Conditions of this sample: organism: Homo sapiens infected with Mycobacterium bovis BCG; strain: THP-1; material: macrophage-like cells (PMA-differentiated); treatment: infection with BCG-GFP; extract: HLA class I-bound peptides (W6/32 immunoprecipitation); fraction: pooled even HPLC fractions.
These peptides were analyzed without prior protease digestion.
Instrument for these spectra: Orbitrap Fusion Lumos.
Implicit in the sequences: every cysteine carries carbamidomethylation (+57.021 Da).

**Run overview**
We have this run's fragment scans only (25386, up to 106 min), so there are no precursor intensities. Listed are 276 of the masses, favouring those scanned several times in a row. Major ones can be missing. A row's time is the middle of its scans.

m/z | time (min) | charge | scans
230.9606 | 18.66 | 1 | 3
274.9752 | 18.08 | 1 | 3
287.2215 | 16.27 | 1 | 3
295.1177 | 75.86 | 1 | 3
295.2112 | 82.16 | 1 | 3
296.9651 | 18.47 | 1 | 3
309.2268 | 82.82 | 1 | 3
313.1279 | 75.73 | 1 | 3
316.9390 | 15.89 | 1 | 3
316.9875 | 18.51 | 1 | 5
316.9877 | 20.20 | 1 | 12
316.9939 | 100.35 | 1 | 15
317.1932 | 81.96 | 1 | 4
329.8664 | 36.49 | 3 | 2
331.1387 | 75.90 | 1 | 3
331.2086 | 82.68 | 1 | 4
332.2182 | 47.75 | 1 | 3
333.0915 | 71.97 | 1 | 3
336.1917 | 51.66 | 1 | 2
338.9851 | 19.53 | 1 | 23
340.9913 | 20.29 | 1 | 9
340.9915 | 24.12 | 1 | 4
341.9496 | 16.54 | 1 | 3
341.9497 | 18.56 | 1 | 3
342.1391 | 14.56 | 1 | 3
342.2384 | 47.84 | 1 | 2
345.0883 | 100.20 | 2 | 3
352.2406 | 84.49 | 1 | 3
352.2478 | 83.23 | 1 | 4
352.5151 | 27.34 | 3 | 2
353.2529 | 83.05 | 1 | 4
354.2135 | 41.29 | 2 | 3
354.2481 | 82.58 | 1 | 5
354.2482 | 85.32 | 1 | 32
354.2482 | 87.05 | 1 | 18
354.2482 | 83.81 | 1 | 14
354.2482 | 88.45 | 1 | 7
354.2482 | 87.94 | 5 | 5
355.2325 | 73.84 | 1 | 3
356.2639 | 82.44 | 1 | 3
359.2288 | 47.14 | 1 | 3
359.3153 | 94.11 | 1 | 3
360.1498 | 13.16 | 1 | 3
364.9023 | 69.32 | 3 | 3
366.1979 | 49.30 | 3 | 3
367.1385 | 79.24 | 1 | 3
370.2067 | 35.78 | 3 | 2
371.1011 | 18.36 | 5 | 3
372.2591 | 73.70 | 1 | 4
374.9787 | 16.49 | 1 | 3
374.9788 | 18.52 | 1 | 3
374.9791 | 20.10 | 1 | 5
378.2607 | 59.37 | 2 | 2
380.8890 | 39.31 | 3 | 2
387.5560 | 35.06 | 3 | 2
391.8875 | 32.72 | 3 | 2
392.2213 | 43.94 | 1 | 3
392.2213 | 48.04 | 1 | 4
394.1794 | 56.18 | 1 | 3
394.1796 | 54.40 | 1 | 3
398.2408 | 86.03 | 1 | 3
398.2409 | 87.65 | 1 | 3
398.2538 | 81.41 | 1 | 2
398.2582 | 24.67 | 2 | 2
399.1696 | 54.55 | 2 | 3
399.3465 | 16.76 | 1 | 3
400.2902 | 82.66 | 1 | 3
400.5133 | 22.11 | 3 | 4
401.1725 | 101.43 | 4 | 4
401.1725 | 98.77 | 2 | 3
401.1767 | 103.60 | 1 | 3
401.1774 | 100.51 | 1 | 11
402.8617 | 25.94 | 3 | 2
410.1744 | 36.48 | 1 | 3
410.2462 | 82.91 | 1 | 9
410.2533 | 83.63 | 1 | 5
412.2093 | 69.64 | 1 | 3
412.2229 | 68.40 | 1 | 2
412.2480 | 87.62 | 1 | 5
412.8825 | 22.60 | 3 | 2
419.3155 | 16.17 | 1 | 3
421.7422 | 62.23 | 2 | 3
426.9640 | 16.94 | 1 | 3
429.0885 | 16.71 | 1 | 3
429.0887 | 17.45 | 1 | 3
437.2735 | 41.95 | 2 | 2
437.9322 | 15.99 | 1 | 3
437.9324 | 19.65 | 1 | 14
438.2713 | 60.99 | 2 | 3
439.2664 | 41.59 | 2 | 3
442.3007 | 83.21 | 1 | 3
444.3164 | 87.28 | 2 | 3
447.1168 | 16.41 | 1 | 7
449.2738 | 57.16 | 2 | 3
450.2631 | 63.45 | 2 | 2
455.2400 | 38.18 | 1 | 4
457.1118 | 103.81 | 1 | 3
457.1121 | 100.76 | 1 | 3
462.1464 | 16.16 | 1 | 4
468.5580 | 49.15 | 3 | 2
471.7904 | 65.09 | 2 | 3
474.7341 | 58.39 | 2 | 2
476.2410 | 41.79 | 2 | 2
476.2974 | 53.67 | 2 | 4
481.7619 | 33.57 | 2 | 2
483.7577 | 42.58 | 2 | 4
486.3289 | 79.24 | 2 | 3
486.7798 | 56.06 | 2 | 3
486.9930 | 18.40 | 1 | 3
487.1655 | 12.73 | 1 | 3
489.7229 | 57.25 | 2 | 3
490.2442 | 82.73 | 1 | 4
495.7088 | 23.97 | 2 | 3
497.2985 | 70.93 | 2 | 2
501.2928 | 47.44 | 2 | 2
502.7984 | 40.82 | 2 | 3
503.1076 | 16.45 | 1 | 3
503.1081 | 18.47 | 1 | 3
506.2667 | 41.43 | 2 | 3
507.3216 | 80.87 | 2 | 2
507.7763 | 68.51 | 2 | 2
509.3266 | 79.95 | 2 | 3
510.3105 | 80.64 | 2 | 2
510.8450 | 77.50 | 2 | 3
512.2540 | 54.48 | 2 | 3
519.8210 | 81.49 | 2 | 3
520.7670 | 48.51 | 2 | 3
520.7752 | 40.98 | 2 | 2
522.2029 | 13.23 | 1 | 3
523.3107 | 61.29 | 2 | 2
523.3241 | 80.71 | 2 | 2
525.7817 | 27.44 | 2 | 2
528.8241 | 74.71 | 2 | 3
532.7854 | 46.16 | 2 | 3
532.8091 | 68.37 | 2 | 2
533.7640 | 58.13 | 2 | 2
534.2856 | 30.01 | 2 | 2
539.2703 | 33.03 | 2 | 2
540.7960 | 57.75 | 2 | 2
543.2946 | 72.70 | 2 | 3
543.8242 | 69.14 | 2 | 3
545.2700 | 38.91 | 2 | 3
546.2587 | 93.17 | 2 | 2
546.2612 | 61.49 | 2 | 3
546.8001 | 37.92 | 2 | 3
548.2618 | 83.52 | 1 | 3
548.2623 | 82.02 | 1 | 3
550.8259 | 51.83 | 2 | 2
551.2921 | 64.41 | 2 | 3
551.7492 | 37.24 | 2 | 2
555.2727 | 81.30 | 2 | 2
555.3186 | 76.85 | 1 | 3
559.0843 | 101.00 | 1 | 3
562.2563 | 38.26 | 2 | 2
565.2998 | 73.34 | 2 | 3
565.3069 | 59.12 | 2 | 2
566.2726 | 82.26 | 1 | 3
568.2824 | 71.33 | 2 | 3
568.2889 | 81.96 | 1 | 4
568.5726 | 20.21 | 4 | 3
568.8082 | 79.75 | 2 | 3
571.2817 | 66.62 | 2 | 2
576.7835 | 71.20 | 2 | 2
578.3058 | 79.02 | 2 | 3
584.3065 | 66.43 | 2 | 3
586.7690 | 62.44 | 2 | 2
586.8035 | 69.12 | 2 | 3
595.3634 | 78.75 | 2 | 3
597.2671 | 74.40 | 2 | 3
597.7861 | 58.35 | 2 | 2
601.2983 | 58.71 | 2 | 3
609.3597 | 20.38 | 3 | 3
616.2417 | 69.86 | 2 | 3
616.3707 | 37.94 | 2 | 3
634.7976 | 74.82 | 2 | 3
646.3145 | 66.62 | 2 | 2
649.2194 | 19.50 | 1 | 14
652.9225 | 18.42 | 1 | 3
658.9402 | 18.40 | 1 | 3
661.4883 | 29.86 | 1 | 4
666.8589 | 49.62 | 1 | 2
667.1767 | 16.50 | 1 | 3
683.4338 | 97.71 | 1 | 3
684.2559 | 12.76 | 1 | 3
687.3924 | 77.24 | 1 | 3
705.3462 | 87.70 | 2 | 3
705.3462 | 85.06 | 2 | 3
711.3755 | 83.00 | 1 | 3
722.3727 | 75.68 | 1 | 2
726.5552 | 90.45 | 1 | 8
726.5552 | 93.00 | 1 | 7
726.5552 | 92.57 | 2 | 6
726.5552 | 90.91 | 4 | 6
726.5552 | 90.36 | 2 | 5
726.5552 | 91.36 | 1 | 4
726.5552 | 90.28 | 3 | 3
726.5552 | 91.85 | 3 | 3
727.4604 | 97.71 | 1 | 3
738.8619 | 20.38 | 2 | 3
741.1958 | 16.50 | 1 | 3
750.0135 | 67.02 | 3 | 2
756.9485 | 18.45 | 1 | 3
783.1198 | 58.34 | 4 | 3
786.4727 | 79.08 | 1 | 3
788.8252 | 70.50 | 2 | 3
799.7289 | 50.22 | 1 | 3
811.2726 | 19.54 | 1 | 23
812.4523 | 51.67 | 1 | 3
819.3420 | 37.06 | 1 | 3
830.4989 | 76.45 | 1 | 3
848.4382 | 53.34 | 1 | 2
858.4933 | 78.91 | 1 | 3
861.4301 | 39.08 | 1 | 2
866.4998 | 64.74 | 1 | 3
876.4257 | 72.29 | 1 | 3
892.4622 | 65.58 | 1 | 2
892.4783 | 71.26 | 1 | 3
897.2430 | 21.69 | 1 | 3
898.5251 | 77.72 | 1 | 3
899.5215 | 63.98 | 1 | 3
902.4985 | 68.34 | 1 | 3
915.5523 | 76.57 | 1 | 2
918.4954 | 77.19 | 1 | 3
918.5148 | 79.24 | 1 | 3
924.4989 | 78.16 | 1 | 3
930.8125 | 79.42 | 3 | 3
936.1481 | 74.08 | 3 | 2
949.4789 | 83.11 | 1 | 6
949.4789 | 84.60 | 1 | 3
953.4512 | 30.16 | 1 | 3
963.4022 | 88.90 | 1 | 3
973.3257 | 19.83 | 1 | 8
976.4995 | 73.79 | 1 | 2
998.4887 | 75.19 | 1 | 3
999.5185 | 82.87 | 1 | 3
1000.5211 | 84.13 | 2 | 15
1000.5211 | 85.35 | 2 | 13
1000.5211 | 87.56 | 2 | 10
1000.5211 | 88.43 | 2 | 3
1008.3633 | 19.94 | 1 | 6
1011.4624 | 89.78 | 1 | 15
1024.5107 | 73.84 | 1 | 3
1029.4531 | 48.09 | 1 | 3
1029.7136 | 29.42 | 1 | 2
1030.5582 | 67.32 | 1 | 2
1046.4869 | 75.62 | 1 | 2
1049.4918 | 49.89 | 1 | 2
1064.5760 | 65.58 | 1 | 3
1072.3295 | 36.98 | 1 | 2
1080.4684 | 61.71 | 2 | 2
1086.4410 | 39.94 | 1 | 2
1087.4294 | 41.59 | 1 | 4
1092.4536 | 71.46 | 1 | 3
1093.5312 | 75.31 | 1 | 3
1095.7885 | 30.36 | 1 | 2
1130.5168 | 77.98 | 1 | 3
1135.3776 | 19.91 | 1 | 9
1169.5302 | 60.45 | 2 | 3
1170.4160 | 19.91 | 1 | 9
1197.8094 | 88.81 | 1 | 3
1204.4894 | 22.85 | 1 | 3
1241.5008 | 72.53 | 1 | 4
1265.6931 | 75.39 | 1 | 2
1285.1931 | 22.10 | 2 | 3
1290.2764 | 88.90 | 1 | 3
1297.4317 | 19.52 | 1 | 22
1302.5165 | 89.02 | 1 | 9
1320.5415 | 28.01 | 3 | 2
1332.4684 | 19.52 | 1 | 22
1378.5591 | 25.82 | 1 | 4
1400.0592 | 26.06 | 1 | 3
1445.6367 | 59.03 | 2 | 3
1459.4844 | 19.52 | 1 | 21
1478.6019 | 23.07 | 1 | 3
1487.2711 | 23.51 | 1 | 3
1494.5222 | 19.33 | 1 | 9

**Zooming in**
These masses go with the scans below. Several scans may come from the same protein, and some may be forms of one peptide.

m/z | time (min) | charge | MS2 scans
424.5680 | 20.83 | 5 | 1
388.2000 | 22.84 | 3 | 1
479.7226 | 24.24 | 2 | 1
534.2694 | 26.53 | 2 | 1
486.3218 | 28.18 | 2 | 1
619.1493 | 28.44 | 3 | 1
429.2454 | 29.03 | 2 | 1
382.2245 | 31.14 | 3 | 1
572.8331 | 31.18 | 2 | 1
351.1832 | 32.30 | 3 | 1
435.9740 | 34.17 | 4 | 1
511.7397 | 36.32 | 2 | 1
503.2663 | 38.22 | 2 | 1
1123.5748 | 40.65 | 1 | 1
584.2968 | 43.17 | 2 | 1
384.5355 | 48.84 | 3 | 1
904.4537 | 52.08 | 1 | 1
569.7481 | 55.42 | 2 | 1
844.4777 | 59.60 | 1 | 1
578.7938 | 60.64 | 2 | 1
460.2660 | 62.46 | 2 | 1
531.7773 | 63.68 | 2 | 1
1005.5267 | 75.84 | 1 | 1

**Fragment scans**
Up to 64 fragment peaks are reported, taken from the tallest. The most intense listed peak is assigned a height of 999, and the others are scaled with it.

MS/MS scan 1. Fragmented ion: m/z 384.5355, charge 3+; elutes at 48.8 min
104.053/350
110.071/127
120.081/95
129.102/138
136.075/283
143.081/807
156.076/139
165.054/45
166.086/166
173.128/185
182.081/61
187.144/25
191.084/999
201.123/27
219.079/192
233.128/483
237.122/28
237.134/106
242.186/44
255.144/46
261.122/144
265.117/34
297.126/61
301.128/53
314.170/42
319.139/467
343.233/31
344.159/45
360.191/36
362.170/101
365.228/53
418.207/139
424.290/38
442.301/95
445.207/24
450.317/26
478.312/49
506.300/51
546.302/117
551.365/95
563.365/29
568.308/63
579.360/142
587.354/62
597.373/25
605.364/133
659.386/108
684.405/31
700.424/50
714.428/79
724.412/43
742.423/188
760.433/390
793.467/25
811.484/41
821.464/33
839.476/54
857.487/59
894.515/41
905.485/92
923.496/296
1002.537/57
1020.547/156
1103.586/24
Call: MPYTLKVHY
Certainty: confident, 99%
Source protein: Neutrophil cytosol factor 2 (NCF2, P19878, Homo sapiens)
Assigned peaks:
imm M: 104.053
imm H: 110.071
imm Y: 136.075
y1: 182.081
y2-H2O: 301.128
y2: 319.139
int. TLK: 343.233
int. PYT-H2O: 344.159
int. PYT: 362.170
int. KVH: 365.228
y3: 418.207
int. TLKV: 442.301
int. LKVH: 478.312
int. YTLK: 506.300
y4: 546.302
y5: 659.386
y6-H2O: 742.423
y6: 760.433
y7-H2O: 905.485
y7: 923.496
y8-H2O: 1002.537
y8: 1020.547

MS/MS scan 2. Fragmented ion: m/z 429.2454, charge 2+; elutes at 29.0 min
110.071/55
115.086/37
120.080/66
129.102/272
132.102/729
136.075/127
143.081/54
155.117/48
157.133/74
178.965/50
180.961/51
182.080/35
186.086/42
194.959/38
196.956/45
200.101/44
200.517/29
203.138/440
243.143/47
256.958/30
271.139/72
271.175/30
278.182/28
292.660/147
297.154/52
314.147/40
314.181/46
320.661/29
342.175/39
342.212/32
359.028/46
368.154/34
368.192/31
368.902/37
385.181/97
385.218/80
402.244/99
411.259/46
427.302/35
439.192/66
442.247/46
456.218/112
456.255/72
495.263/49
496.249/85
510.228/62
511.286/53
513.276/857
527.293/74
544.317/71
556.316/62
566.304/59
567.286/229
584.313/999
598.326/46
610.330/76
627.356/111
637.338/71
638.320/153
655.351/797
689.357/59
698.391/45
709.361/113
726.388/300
Call: KANAQAAAL
Certainty: confident, 99%
Source protein: Macrophage-capping protein (CAPG, P40121, Homo sapiens)
Assigned peaks:
int. AA-CO: 115.086
y1: 132.102
int. AA: 143.081
int. AN: 186.086
int. AQ: 200.101
y2: 203.138
int. AQA: 271.139
b6++: 292.660
b3-NH3: 297.154
int. NAQ: 314.147
b3: 314.181
int. AQAA: 342.175
b4-NH3: 368.192
int. ANAQ: 385.181
b4: 385.218
b5-H2O: 495.263
b5-NH3: 496.249
b5: 513.276
a6: 556.316
b6-H2O: 566.304
b6-NH3: 567.286
b6: 584.313
a7: 627.356
b7-H2O: 637.338
b7-NH3: 638.320
b7: 655.351
a8: 698.391
b8-NH3: 709.361
b8: 726.388

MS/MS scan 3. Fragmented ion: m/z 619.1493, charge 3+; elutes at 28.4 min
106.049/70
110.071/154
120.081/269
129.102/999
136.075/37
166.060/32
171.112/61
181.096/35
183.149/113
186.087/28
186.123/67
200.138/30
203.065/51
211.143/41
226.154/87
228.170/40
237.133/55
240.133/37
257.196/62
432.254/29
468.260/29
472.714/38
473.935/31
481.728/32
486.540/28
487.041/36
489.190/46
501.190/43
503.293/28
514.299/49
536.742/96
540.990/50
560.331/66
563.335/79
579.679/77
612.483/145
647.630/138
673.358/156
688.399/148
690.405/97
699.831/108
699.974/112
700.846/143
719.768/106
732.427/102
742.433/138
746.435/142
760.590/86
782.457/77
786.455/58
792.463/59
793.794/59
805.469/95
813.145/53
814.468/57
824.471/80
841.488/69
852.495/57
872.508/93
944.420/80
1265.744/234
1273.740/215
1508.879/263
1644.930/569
Call: unassigned

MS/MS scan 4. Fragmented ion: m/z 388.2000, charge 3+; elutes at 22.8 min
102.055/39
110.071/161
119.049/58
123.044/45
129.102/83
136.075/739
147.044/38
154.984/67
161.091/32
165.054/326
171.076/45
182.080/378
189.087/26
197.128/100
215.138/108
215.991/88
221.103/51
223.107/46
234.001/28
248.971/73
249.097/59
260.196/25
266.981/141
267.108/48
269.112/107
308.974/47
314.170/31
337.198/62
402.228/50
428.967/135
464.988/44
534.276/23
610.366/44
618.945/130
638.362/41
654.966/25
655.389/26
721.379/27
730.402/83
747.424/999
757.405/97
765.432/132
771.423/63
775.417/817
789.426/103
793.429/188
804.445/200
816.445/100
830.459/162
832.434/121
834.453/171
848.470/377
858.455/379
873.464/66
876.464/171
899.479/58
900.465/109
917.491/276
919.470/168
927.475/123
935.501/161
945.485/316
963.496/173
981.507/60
Call: unknown

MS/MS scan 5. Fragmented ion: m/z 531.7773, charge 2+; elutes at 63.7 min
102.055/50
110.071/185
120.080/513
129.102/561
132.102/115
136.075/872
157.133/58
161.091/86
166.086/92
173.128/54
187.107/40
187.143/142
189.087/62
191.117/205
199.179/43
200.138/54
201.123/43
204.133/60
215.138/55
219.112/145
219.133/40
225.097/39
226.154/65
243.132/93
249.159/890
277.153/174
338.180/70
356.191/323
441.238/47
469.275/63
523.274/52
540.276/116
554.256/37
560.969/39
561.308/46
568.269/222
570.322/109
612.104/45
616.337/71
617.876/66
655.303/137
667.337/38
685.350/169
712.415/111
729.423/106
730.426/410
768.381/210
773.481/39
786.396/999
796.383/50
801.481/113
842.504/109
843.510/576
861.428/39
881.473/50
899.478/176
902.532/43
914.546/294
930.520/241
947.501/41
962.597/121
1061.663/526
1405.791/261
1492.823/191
Call: YLTDTLHSL
Certainty: confident, 99%
Source protein: Alpha-1,3-mannosyl-glycoprotein 4-beta-N-acetylglucosaminyltransferase B (MGAT4B, Q9UQ53, Homo sapiens)
Assigned peaks:
imm H: 110.071
y1: 132.102
imm Y: 136.075
int. LT-CO: 187.143
y2-H2O: 201.123
int. LT: 215.138
y2: 219.133
int. HS: 225.097
a2: 249.159
b2: 277.153
y3-H2O: 338.180
y3: 356.191
y8-H2O++: 441.238
y4: 469.275
y5: 570.322
y6-H2O: 667.337
y6: 685.350
y7-H2O: 768.381
y7: 786.396
y8-H2O: 881.473
y8: 899.478

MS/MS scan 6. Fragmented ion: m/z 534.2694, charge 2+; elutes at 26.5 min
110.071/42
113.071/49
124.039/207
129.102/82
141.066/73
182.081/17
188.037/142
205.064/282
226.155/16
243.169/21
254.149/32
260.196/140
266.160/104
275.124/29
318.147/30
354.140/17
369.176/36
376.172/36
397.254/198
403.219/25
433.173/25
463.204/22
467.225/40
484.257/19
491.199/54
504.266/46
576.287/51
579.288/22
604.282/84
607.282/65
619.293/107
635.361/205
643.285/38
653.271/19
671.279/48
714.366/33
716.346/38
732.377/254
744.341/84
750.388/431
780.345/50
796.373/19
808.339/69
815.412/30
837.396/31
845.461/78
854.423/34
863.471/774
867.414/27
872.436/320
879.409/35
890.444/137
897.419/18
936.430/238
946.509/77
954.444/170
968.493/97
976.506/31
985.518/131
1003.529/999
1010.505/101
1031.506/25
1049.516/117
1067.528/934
Call: GM[+15.9949]LDTHHKL
Certainty: confident, 99%
Source protein: Eukaryotic translation initiation factor 5 (EIF5, P55010, Homo sapiens)
Assigned peaks:
imm H: 110.071
b2-CH4SO: 141.066
b2: 205.064
y2-NH3: 243.169
b3-CH4SO: 254.149
y2: 260.196
b3: 318.147
int. DTH: 354.140
b4-CH4SO: 369.176
int. THH: 376.172
y3: 397.254
int. HHK: 403.219
b4: 433.173
int. LDTH: 467.225
int. DTHH: 491.199
int. THHK: 504.266
b6-CH4SO: 607.282
y5: 635.361
a6: 643.285
b6-H2O: 653.271
b6: 671.279
y6-H2O: 732.377
b7-CH4SO: 744.341
y6: 750.388
a7: 780.345
b7: 808.339
y7-H2O: 845.461
y7: 863.471
b8-CH4SO: 872.436
b8: 936.430
y8-CH4SO: 946.509
y8: 1010.505
precursor: 1067.528

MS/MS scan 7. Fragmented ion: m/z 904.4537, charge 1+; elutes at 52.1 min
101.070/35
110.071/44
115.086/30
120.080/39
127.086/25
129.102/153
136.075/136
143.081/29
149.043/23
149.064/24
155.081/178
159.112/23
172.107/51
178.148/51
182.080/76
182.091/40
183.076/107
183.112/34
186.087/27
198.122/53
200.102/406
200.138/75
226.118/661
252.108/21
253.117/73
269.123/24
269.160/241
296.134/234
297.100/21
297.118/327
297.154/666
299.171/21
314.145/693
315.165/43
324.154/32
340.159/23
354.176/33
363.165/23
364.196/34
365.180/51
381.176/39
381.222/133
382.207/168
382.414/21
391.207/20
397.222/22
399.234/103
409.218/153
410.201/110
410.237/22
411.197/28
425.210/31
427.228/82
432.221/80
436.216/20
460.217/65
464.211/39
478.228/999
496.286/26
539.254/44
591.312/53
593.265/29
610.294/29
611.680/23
Call: QANIPGAAY
Certainty: confident, 99%
Source protein: Cell adhesion molecule CEACAM4 (CEACAM4, O75871, Homo sapiens)
Assigned peaks:
a1: 101.070
int. AA-CO: 115.086
int. PG-CO: 127.086
imm Y: 136.075
int. AA: 143.081
int. PG: 155.081
a2: 172.107
y1: 182.080
int. AN: 186.087
b2: 200.102
int. PGA: 226.118
y2: 253.117
int. PGAA: 297.154
int. ANI: 299.171
b3: 314.145
y3: 324.154
y4-H2O: 363.165
y4: 381.176
int. NIPG: 382.207
a4: 399.234
b4-H2O: 409.218
b4-NH3: 410.201
b4: 427.228
y5: 478.228
y6: 591.312

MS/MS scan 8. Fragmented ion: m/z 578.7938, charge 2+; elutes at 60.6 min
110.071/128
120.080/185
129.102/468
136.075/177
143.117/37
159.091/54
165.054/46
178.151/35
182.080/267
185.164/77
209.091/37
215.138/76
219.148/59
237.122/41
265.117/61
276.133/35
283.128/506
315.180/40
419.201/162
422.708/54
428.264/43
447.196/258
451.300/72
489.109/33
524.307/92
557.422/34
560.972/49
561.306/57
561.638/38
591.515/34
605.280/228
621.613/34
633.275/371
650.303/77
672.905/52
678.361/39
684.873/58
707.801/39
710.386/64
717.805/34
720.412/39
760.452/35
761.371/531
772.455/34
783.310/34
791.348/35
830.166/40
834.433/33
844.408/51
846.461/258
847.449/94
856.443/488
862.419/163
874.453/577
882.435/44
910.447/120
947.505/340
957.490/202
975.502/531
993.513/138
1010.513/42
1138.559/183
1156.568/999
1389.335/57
Call: [-17.0265]-QPTHWKITY
Certainty: confident, 99%
Source protein: GDP-fucose protein O-fucosyltransferase 2 (POFUT2, Q9Y2G5, Homo sapiens)
Assigned peaks:
imm H: 110.071
imm Y: 136.075
imm W: 159.091
y1: 182.080
b2: 209.091
int. IT: 215.138
y2-H2O: 265.117
y2: 283.128
int. WK: 315.180
a4: 419.201
int. WKI: 428.264
b4: 447.196
y4: 524.307
a5: 605.280
b5: 633.275
y5: 710.386
b6: 761.371
a7: 846.461
y6: 847.449
b7-H2O: 856.443
b7: 874.453
a8: 947.505
b8-H2O: 957.490
b8: 975.502
precursor: 1156.568

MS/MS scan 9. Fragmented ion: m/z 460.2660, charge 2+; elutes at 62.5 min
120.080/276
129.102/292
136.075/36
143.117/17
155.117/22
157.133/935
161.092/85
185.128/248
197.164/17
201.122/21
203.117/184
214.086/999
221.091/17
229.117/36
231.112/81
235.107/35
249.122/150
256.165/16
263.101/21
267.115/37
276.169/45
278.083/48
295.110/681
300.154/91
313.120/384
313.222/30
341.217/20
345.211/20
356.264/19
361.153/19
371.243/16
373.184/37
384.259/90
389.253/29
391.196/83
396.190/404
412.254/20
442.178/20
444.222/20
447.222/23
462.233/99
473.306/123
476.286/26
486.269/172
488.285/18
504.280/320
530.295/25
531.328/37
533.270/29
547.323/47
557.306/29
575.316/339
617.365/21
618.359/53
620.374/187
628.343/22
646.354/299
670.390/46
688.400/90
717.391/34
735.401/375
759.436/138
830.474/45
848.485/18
Call: ALDFKLAAA
Certainty: confident, 99%
Source protein: Ankyrin repeat and KH domain-containing protein 1 (ANKHD1, Q8IWZ3, Homo sapiens)
Assigned peaks:
imm F: 120.080
a2: 157.133
y2: 161.092
b2: 185.128
int. LAA: 256.165
b3: 300.154
int. KLA: 313.222
y4: 345.211
int. KLAA: 384.259
int. FKL: 389.253
int. DFK: 391.196
b4: 447.222
y5: 473.306
int. LDFK: 504.280
a5: 547.323
b5-H2O: 557.306
b5: 575.316
y6: 620.374
b6-H2O: 670.390
b6: 688.400
y7-H2O: 717.391
y7: 735.401
b7: 759.436
b8: 830.474
y8: 848.485

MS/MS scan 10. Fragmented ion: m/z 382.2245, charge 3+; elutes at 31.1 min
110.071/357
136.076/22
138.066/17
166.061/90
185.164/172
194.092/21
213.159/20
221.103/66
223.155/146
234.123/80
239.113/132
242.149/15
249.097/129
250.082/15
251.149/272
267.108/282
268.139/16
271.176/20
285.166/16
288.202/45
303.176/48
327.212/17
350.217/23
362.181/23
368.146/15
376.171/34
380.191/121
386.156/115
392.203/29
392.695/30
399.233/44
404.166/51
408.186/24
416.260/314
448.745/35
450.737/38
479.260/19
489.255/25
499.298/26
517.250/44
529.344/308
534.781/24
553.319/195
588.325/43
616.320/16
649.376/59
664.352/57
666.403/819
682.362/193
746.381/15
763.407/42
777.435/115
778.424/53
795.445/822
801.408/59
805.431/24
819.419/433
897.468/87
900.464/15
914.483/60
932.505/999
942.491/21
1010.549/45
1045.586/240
Call: VLHEHIQRL
Certainty: confident, 99%
Source protein: GTPase-activating protein and VPS9 domain-containing protein 1 (GAPVD1, Q14C86, Homo sapiens)
Assigned peaks:
imm H: 110.071
a2: 185.164
b2: 213.159
int. LH-CO: 223.155
int. HE-CO: 239.113
int. IQ: 242.149
int. HE-H2O: 249.097
int. LH: 251.149
int. HE: 267.108
y2-NH3: 271.176
int. QR: 285.166
y2: 288.202
b3: 350.217
int. LHE-H2O: 362.181
int. LHE: 380.191
int. HEH-H2O: 386.156
y3-NH3: 399.233
int. HEH: 404.166
y3: 416.260
b4: 479.260
int. LHEH: 517.250
y4: 529.344
a5: 588.325
b5: 616.320
y5-NH3: 649.376
y5: 666.403
y6-H2O: 777.435
y6-NH3: 778.424
y6: 795.445
y7: 932.505
y8: 1045.586

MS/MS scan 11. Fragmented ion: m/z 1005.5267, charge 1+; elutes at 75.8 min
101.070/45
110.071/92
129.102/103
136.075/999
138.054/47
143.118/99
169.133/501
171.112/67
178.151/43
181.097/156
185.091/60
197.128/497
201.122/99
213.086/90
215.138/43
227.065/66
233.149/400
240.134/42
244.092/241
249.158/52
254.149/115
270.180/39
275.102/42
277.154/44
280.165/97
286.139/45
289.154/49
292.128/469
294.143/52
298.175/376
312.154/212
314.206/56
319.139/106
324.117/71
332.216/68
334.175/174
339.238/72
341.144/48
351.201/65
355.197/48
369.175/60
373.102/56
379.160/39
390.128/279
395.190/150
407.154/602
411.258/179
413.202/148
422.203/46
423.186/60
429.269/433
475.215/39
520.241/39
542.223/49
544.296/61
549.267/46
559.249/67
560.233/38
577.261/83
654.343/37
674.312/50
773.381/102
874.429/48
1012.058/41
Call: GLYQDPVTL
Certainty: confident, 99%
Source protein: E3 ubiquitin-protein ligase TRIM65 (TRIM65, Q6PJ69, Homo sapiens)
Assigned peaks:
imm Q: 101.070
imm Y: 136.075
a2: 143.118
b2: 171.112
y2-H2O: 215.138
y2: 233.149
int. PVT-H2O: 280.165
int. PVT: 298.175
int. DPV: 312.154
y3-H2O: 314.206
y3: 332.216
b3: 334.175
int. QDP: 341.144
int. YQD: 407.154
y4-H2O: 411.258
int. DPVT: 413.202
y4: 429.269
int. LYQD: 520.241
y5: 544.296
a5: 549.267
b5-H2O: 559.249
b5-NH3: 560.233
b5: 577.261
y6-H2O: 654.343
b6: 674.312
b7: 773.381
b8: 874.429

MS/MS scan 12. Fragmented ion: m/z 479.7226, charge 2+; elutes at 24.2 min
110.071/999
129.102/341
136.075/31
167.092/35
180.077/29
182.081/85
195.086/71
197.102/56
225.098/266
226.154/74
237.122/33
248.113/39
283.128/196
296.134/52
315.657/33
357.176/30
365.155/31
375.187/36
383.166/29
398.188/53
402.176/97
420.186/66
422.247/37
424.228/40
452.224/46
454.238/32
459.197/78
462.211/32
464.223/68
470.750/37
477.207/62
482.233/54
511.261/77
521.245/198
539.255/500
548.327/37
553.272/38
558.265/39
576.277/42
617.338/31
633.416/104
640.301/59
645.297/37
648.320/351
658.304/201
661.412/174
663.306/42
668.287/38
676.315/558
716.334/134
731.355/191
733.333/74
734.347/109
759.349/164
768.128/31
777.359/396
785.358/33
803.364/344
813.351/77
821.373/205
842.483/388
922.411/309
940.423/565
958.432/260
Call: HSASVGHTY
Certainty: confident, 99%
Source protein: Very low-density lipoprotein receptor (VLDLR, P98155, Homo sapiens)
Assigned peaks:
imm H: 110.071
imm Y: 136.075
int. GH-CO: 167.092
y1: 182.081
int. GH: 195.086
a2: 197.102
b2: 225.098
y2: 283.128
b3: 296.134
b4-H2O: 365.155
b4: 383.166
y3-H2O: 402.176
y3: 420.186
a5: 454.238
y4-H2O: 459.197
b5-H2O: 464.223
y4: 477.207
b5: 482.233
a6: 511.261
b6-H2O: 521.245
b6: 539.255
y5-H2O: 558.265
y5: 576.277
y6-H2O: 645.297
a7: 648.320
b7-H2O: 658.304
y6: 663.306
b7: 676.315
y7-H2O: 716.334
y7: 734.347
b8-H2O: 759.349
b8: 777.359
y8-H2O: 803.364
y8: 821.373
precursor: 958.432

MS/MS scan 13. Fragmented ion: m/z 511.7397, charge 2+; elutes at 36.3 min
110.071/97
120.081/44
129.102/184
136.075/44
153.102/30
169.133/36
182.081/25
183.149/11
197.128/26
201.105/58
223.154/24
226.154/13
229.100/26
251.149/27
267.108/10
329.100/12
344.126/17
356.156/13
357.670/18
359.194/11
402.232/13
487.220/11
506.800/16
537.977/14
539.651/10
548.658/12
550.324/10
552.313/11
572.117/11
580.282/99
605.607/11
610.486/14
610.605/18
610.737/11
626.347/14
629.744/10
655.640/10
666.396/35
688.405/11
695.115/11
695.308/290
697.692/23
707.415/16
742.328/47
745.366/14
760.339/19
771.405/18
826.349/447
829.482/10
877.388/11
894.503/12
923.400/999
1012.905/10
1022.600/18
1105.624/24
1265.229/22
Call: VPMDGRNAY
Certainty: confident, 99%
Source protein: Polyprenal reductase (SRD5A3, Q9H8P0, Homo sapiens)
Assigned peaks:
imm Y: 136.075
a2: 169.133
y1: 182.081
b2: 197.128
int. PM-CO: 201.105
int. PM: 229.100
int. PMD: 344.126
y5: 580.282
y6: 695.308
y7: 826.349
y8: 923.400

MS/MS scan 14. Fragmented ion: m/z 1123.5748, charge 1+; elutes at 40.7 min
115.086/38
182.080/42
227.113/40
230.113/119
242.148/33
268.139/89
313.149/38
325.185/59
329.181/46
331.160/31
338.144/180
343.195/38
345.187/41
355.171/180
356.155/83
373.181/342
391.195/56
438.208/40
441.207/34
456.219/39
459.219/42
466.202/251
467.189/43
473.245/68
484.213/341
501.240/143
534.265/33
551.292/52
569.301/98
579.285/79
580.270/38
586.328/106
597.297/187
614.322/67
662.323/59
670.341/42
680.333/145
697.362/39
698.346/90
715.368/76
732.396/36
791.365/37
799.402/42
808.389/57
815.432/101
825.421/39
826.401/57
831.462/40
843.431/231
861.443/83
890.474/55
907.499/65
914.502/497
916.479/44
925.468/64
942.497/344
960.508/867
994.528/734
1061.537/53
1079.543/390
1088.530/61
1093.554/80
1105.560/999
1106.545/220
Call: ESRQITQVY
Certainty: confident, 99%
Source protein: Serine/threonine-protein phosphatase 6 catalytic subunit (PPP6C, O00743, Homo sapiens) (or a close relative)
Assigned peaks:
y1: 182.080
int. TQ: 230.113
int. QI: 242.148
int. QIT-H2O: 325.185
int. TQV: 329.181
int. QIT: 343.195
a3: 345.187
b3: 373.181
y3-H2O: 391.195
a4: 473.245
b4-NH3: 484.213
b4: 501.240
a5: 586.328
b5-NH3: 597.297
b5: 614.322
b6-H2O: 697.362
b6-NH3: 698.346
b6: 715.368
a7: 815.432
b7-H2O: 825.421
b7-NH3: 826.401
b7: 843.431
y7-NH3: 890.474
y7: 907.499
a8: 914.502
b8-NH3: 925.468
b8: 942.497
y8: 994.528
precursor-H2O: 1105.560
precursor-NH3: 1106.545

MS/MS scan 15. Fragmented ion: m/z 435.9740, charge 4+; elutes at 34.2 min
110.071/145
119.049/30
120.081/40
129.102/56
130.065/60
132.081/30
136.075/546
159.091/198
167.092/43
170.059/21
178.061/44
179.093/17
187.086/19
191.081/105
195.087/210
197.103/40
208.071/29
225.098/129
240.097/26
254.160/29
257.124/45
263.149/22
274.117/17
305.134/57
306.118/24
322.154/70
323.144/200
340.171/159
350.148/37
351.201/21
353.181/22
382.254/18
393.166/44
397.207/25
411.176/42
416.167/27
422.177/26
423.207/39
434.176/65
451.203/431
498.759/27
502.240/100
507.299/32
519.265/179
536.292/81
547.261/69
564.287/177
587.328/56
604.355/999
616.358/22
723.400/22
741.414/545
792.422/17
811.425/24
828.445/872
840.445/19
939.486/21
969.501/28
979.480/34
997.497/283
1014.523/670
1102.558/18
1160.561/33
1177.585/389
Call: GHQQLYWSHPRKFG
Certainty: confident, 99%
Source protein: Small ribosomal subunit protein uS14 (RPS29, P62273, Homo sapiens)
Assigned peaks:
imm H: 110.071
imm F: 120.081
imm Y: 136.075
imm W: 159.091
a2: 167.092
b2: 195.087
int. SH-CO: 197.103
int. SH: 225.098
int. PR: 254.160
int. QQ: 257.124
int. WS: 274.117
b3-H2O: 305.134
b3-NH3: 306.118
int. YW-CO: 322.154
b3: 323.144
int. YW: 350.148
y3: 351.201
int. PRK: 382.254
int. WSH-H2O: 393.166
int. WSH: 411.176
a4: 423.207
b4-NH3: 434.176
b4: 451.203
y8-H2O++: 498.759
y4: 507.299
a5: 536.292
b5-NH3: 547.261
b5: 564.287
y5-NH3: 587.328
y5: 604.355
y6: 741.414
y7-NH3: 811.425
y7: 828.445
y8-NH3: 997.497
y8: 1014.523
y9-NH3: 1160.561
y9: 1177.585

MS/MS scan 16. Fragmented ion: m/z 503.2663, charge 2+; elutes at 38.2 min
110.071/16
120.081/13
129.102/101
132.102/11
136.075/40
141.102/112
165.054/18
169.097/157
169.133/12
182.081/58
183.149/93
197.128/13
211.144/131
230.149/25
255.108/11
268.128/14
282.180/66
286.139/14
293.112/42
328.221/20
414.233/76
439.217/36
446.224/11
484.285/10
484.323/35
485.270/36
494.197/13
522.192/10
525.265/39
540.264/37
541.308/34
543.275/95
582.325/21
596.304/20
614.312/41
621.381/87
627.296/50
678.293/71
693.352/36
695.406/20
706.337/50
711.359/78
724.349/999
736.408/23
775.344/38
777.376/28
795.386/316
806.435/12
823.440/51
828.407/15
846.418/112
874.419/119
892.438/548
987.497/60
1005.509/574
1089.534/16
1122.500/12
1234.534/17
Call: LPAPSTKEY
Certainty: confident, 99%
Source protein: Protein FAM135A (FAM135A, Q9P2D6, Homo sapiens)
Assigned peaks:
imm Y: 136.075
int. PA-CO: 141.102
int. PA: 169.097
y1: 182.081
a2: 183.149
b2: 211.144
int. TK: 230.149
int. PST-H2O: 268.128
b3: 282.180
int. PST: 286.139
y2-H2O: 293.112
int. PSTK: 414.233
y3: 439.217
int. STKE: 446.224
y4: 540.264
int. PSTKE: 543.275
int. PAPSTK: 582.325
y5: 627.296
b7: 695.406
y6-H2O: 706.337
y6: 724.349
y7-H2O: 777.376
y7: 795.386
b8-H2O: 806.435
y8-H2O: 874.419
y8: 892.438

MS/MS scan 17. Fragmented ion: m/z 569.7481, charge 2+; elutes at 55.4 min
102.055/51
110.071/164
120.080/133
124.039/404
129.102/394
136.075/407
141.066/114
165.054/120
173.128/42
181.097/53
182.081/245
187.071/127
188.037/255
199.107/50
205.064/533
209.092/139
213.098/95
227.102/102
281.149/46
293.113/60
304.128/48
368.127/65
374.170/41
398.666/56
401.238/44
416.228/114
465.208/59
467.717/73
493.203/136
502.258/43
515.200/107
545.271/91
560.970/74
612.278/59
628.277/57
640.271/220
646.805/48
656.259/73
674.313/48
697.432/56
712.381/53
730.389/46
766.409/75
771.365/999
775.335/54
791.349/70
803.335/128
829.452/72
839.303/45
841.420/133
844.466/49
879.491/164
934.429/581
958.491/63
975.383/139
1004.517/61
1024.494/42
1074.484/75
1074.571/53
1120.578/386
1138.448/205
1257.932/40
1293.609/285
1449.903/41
Call: GM[+15.9949]YPEEHFI
Certainty: confident, 99%
Source protein: Polyunsaturated fatty acid 5-lipoxygenase (ALOX5, P09917, Homo sapiens)
Assigned peaks:
imm E: 102.055
imm H: 110.071
imm F: 120.080
imm Y: 136.075
b2-CH4SO: 141.066
b2: 205.064
b3-CH4SO: 304.128
b3: 368.127
y3: 416.228
y7++: 467.717
int. PEEH: 493.203
y4: 545.271
int. PEEHF: 640.271
y5: 674.313
y6: 771.365
y7: 934.429

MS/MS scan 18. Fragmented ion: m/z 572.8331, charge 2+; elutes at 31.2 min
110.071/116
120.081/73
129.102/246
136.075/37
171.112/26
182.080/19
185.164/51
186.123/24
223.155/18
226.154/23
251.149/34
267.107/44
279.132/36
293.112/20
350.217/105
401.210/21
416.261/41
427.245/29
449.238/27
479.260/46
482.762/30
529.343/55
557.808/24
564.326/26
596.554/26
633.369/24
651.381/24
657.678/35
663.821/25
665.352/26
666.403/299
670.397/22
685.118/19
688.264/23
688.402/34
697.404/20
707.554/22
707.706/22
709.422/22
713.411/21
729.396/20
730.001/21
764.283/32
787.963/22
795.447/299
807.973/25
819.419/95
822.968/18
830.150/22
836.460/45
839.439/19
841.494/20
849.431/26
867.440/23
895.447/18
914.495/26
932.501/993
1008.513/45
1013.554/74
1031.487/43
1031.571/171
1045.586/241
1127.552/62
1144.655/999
Same neutral mass as scan 10, in a different charge state and at about the same time. The peaks in common include scan 10's b3, b4, y3, y4, y5, y6, y7 and y8.
Call: VLHEHIQRL
Certainty: confident, 99%
Source protein: GTPase-activating protein and VPS9 domain-containing protein 1 (GAPVD1, Q14C86, Homo sapiens)
Assigned peaks:
imm H: 110.071
a2: 185.164
int. LH-CO: 223.155
int. LH: 251.149
int. HE: 267.107
b3: 350.217
y3: 416.261
b4: 479.260
y4: 529.343
y5: 666.403
b6: 729.396
y6: 795.447
b7-H2O: 839.439
y7-H2O: 914.495
y7: 932.501
b8: 1013.554
y8: 1045.586
precursor: 1144.655

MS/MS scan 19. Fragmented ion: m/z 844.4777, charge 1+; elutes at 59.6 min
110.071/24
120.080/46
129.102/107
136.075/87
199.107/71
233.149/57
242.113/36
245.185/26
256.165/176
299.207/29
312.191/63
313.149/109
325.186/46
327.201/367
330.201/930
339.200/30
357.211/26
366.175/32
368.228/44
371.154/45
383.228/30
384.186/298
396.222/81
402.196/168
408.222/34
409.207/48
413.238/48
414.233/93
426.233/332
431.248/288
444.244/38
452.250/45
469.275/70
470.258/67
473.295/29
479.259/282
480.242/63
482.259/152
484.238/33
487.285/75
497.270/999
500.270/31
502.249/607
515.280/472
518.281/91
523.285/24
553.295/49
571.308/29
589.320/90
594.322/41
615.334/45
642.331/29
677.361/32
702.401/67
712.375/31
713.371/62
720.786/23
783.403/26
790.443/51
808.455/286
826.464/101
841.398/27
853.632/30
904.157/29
Call: AAIASTPTL
Certainty: confident, 99%
Source protein: N-alpha-acetyltransferase 16, NatA auxiliary subunit (NAA16, Q6N069, Homo sapiens)
Assigned peaks:
int. TP: 199.107
y2: 233.149
b3: 256.165
a4: 299.207
y3-H2O: 312.191
b4: 327.201
y3: 330.201
b5-H2O: 396.222
y4-H2O: 413.238
b5: 414.233
y4: 431.248
a6: 487.285
b6-H2O: 497.270
y5-H2O: 500.270
b6: 515.280
y5: 518.281
y6-H2O: 571.308
y6: 589.320
b7-H2O: 594.322
y7: 702.401
precursor-H2O: 826.464

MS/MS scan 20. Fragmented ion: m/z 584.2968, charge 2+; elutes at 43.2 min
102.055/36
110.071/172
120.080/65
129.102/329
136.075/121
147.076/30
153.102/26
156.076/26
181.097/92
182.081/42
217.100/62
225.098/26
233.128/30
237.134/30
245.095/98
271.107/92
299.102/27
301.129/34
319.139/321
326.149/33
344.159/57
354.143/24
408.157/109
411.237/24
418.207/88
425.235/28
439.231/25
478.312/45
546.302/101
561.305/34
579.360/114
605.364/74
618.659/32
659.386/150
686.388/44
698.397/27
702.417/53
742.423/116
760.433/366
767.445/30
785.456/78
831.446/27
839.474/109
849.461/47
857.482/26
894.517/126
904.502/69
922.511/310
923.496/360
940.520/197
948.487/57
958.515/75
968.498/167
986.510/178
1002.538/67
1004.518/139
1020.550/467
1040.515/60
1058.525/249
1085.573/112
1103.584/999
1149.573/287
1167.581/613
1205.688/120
Relative to scan 1, the neutral mass is about 15.99 Da heavier. Shared peaks include that scan's y1, y2, y3, y4, y5, y6, y7 and y8.
Call: M[+15.9949]PYTLKVHY
Certainty: confident, 99%
Source protein: Neutrophil cytosol factor 2 (NCF2, P19878, Homo sapiens)
Assigned peaks:
imm H: 110.071
imm Y: 136.075
b2-CH4SO: 181.097
y1: 182.081
a2: 217.100
b2: 245.095
y2-H2O: 301.129
y2: 319.139
b3-CH4SO: 344.159
b3: 408.157
y3: 418.207
int. LKVH: 478.312
y4: 546.302
y5: 659.386
b6-CH4SO: 686.388
int. PYTLKV: 702.417
y6-H2O: 742.423
y6: 760.433
b7-CH4SO: 785.456
b7-H2O: 831.446
b8-CH4SO: 922.511
y7: 923.496
a8: 958.515
b8-H2O: 968.498
b8: 986.510
y8-H2O: 1002.538
y8: 1020.550
precursor: 1167.581

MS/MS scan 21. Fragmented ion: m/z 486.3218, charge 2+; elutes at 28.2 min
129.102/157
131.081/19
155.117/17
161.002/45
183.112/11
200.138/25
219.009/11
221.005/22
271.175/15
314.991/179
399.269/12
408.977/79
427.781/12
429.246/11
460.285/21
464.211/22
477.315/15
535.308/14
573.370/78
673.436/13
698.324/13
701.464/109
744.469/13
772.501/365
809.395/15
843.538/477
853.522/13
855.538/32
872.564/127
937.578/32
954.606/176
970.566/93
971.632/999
Call: KAAKIRVSV
Certainty: confident, 99%
Source protein: General transcription factor IIH subunit 2-like protein (GTF2H2C, Q6P1K8, Homo sapiens) (or a close relative)
Assigned peaks:
b2-NH3: 183.112
b2: 200.138
b3: 271.175
b4: 399.269
b8++: 427.781
y4: 460.285
precursor-H2O++: 477.315
y5: 573.370
y6: 701.464
y7: 772.501
y8: 843.538
precursor: 971.632

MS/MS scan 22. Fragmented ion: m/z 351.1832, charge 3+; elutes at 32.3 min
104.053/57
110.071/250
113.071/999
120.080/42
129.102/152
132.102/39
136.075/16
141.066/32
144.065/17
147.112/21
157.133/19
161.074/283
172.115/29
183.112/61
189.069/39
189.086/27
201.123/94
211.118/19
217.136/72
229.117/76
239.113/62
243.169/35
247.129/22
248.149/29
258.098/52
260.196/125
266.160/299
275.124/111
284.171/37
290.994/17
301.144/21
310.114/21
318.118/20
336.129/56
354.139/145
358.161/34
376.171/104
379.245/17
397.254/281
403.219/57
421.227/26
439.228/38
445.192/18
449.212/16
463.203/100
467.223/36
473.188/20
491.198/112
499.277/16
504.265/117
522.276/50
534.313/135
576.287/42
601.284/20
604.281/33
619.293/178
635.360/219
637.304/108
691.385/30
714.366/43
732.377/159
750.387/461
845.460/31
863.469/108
Compared with scan 6, this peptide measures about 16.00 Da lighter. The peaks in common include scan 6's y2, y3, y5, y6 and y7. Shifted by that mass: scan 6's b2 to 189.069.
Call: GMLDTHHKL
Certainty: confident, 99%
Source protein: Eukaryotic translation initiation factor 5 (EIF5, P55010, Homo sapiens)
Assigned peaks:
imm M: 104.053
imm H: 110.071
y1: 132.102
a2: 161.074
b2: 189.069
y2-NH3: 243.169
y2: 260.196
int. DTH-H2O: 336.129
int. DTH: 354.139
int. THH-H2O: 358.161
int. THH: 376.171
y3-H2O: 379.245
y3: 397.254
int. HHK: 403.219
int. LDTH: 467.223
int. DTHH: 491.198
int. THHK: 504.265
y4: 534.313
y5: 635.360
y6-H2O: 732.377
y6: 750.387
y7-H2O: 845.460
y7: 863.469

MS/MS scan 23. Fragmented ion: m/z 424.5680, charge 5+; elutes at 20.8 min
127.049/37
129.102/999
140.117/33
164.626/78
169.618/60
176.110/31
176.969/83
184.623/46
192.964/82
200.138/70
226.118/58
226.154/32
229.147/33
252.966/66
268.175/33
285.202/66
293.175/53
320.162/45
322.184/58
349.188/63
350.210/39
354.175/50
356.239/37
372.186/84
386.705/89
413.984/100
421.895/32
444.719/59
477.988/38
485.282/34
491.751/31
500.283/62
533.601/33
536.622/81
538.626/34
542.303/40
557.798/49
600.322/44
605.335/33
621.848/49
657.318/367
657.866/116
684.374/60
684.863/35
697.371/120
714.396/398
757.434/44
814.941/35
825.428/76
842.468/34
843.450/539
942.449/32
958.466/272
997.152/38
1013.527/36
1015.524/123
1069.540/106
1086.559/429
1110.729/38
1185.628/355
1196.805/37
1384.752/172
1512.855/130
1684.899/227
Call: not identified

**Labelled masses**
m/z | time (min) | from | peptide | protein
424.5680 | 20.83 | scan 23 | unassigned | -
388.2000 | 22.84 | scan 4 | unassigned | -
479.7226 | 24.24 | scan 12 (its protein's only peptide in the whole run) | HSASVGHTY | VLDLR (rests on one peptide)
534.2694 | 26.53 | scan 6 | GM[+15.9949]LDTHHKL | EIF5
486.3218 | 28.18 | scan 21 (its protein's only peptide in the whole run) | KAAKIRVSV | GTF2H2C (or a close relative) (rests on one peptide)
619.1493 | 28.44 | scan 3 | unassigned | -
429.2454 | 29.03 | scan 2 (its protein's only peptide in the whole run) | KANAQAAAL | CAPG (rests on one peptide)
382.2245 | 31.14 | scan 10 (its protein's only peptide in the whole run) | VLHEHIQRL | GAPVD1 (rests on one peptide)
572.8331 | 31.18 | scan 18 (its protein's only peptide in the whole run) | VLHEHIQRL | GAPVD1 (rests on one peptide)
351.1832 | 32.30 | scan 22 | GMLDTHHKL | EIF5
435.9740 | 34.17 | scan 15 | GHQQLYWSHPRKFG | RPS29
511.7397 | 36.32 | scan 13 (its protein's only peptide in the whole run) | VPMDGRNAY | SRD5A3 (rests on one peptide)
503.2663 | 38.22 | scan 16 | LPAPSTKEY | FAM135A
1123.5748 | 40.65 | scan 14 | ESRQITQVY | PPP6C (or a close relative)
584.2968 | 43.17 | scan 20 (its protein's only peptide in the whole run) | M[+15.9949]PYTLKVHY | NCF2 (rests on one peptide)
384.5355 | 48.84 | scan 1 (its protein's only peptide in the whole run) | MPYTLKVHY | NCF2 (rests on one peptide)
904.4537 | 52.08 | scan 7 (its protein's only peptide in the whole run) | QANIPGAAY | CEACAM4 (rests on one peptide)
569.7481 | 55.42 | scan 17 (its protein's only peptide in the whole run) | GM[+15.9949]YPEEHFI | ALOX5 (rests on one peptide)
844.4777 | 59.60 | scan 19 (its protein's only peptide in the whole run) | AAIASTPTL | NAA16 (rests on one peptide)
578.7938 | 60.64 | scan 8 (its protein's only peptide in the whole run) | [-17.0265]-QPTHWKITY | POFUT2 (rests on one peptide)
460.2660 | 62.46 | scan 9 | ALDFKLAAA | ANKHD1
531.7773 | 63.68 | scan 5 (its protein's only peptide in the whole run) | YLTDTLHSL | MGAT4B (rests on one peptide)
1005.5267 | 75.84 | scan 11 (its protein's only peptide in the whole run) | GLYQDPVTL | TRIM65 (rests on one peptide)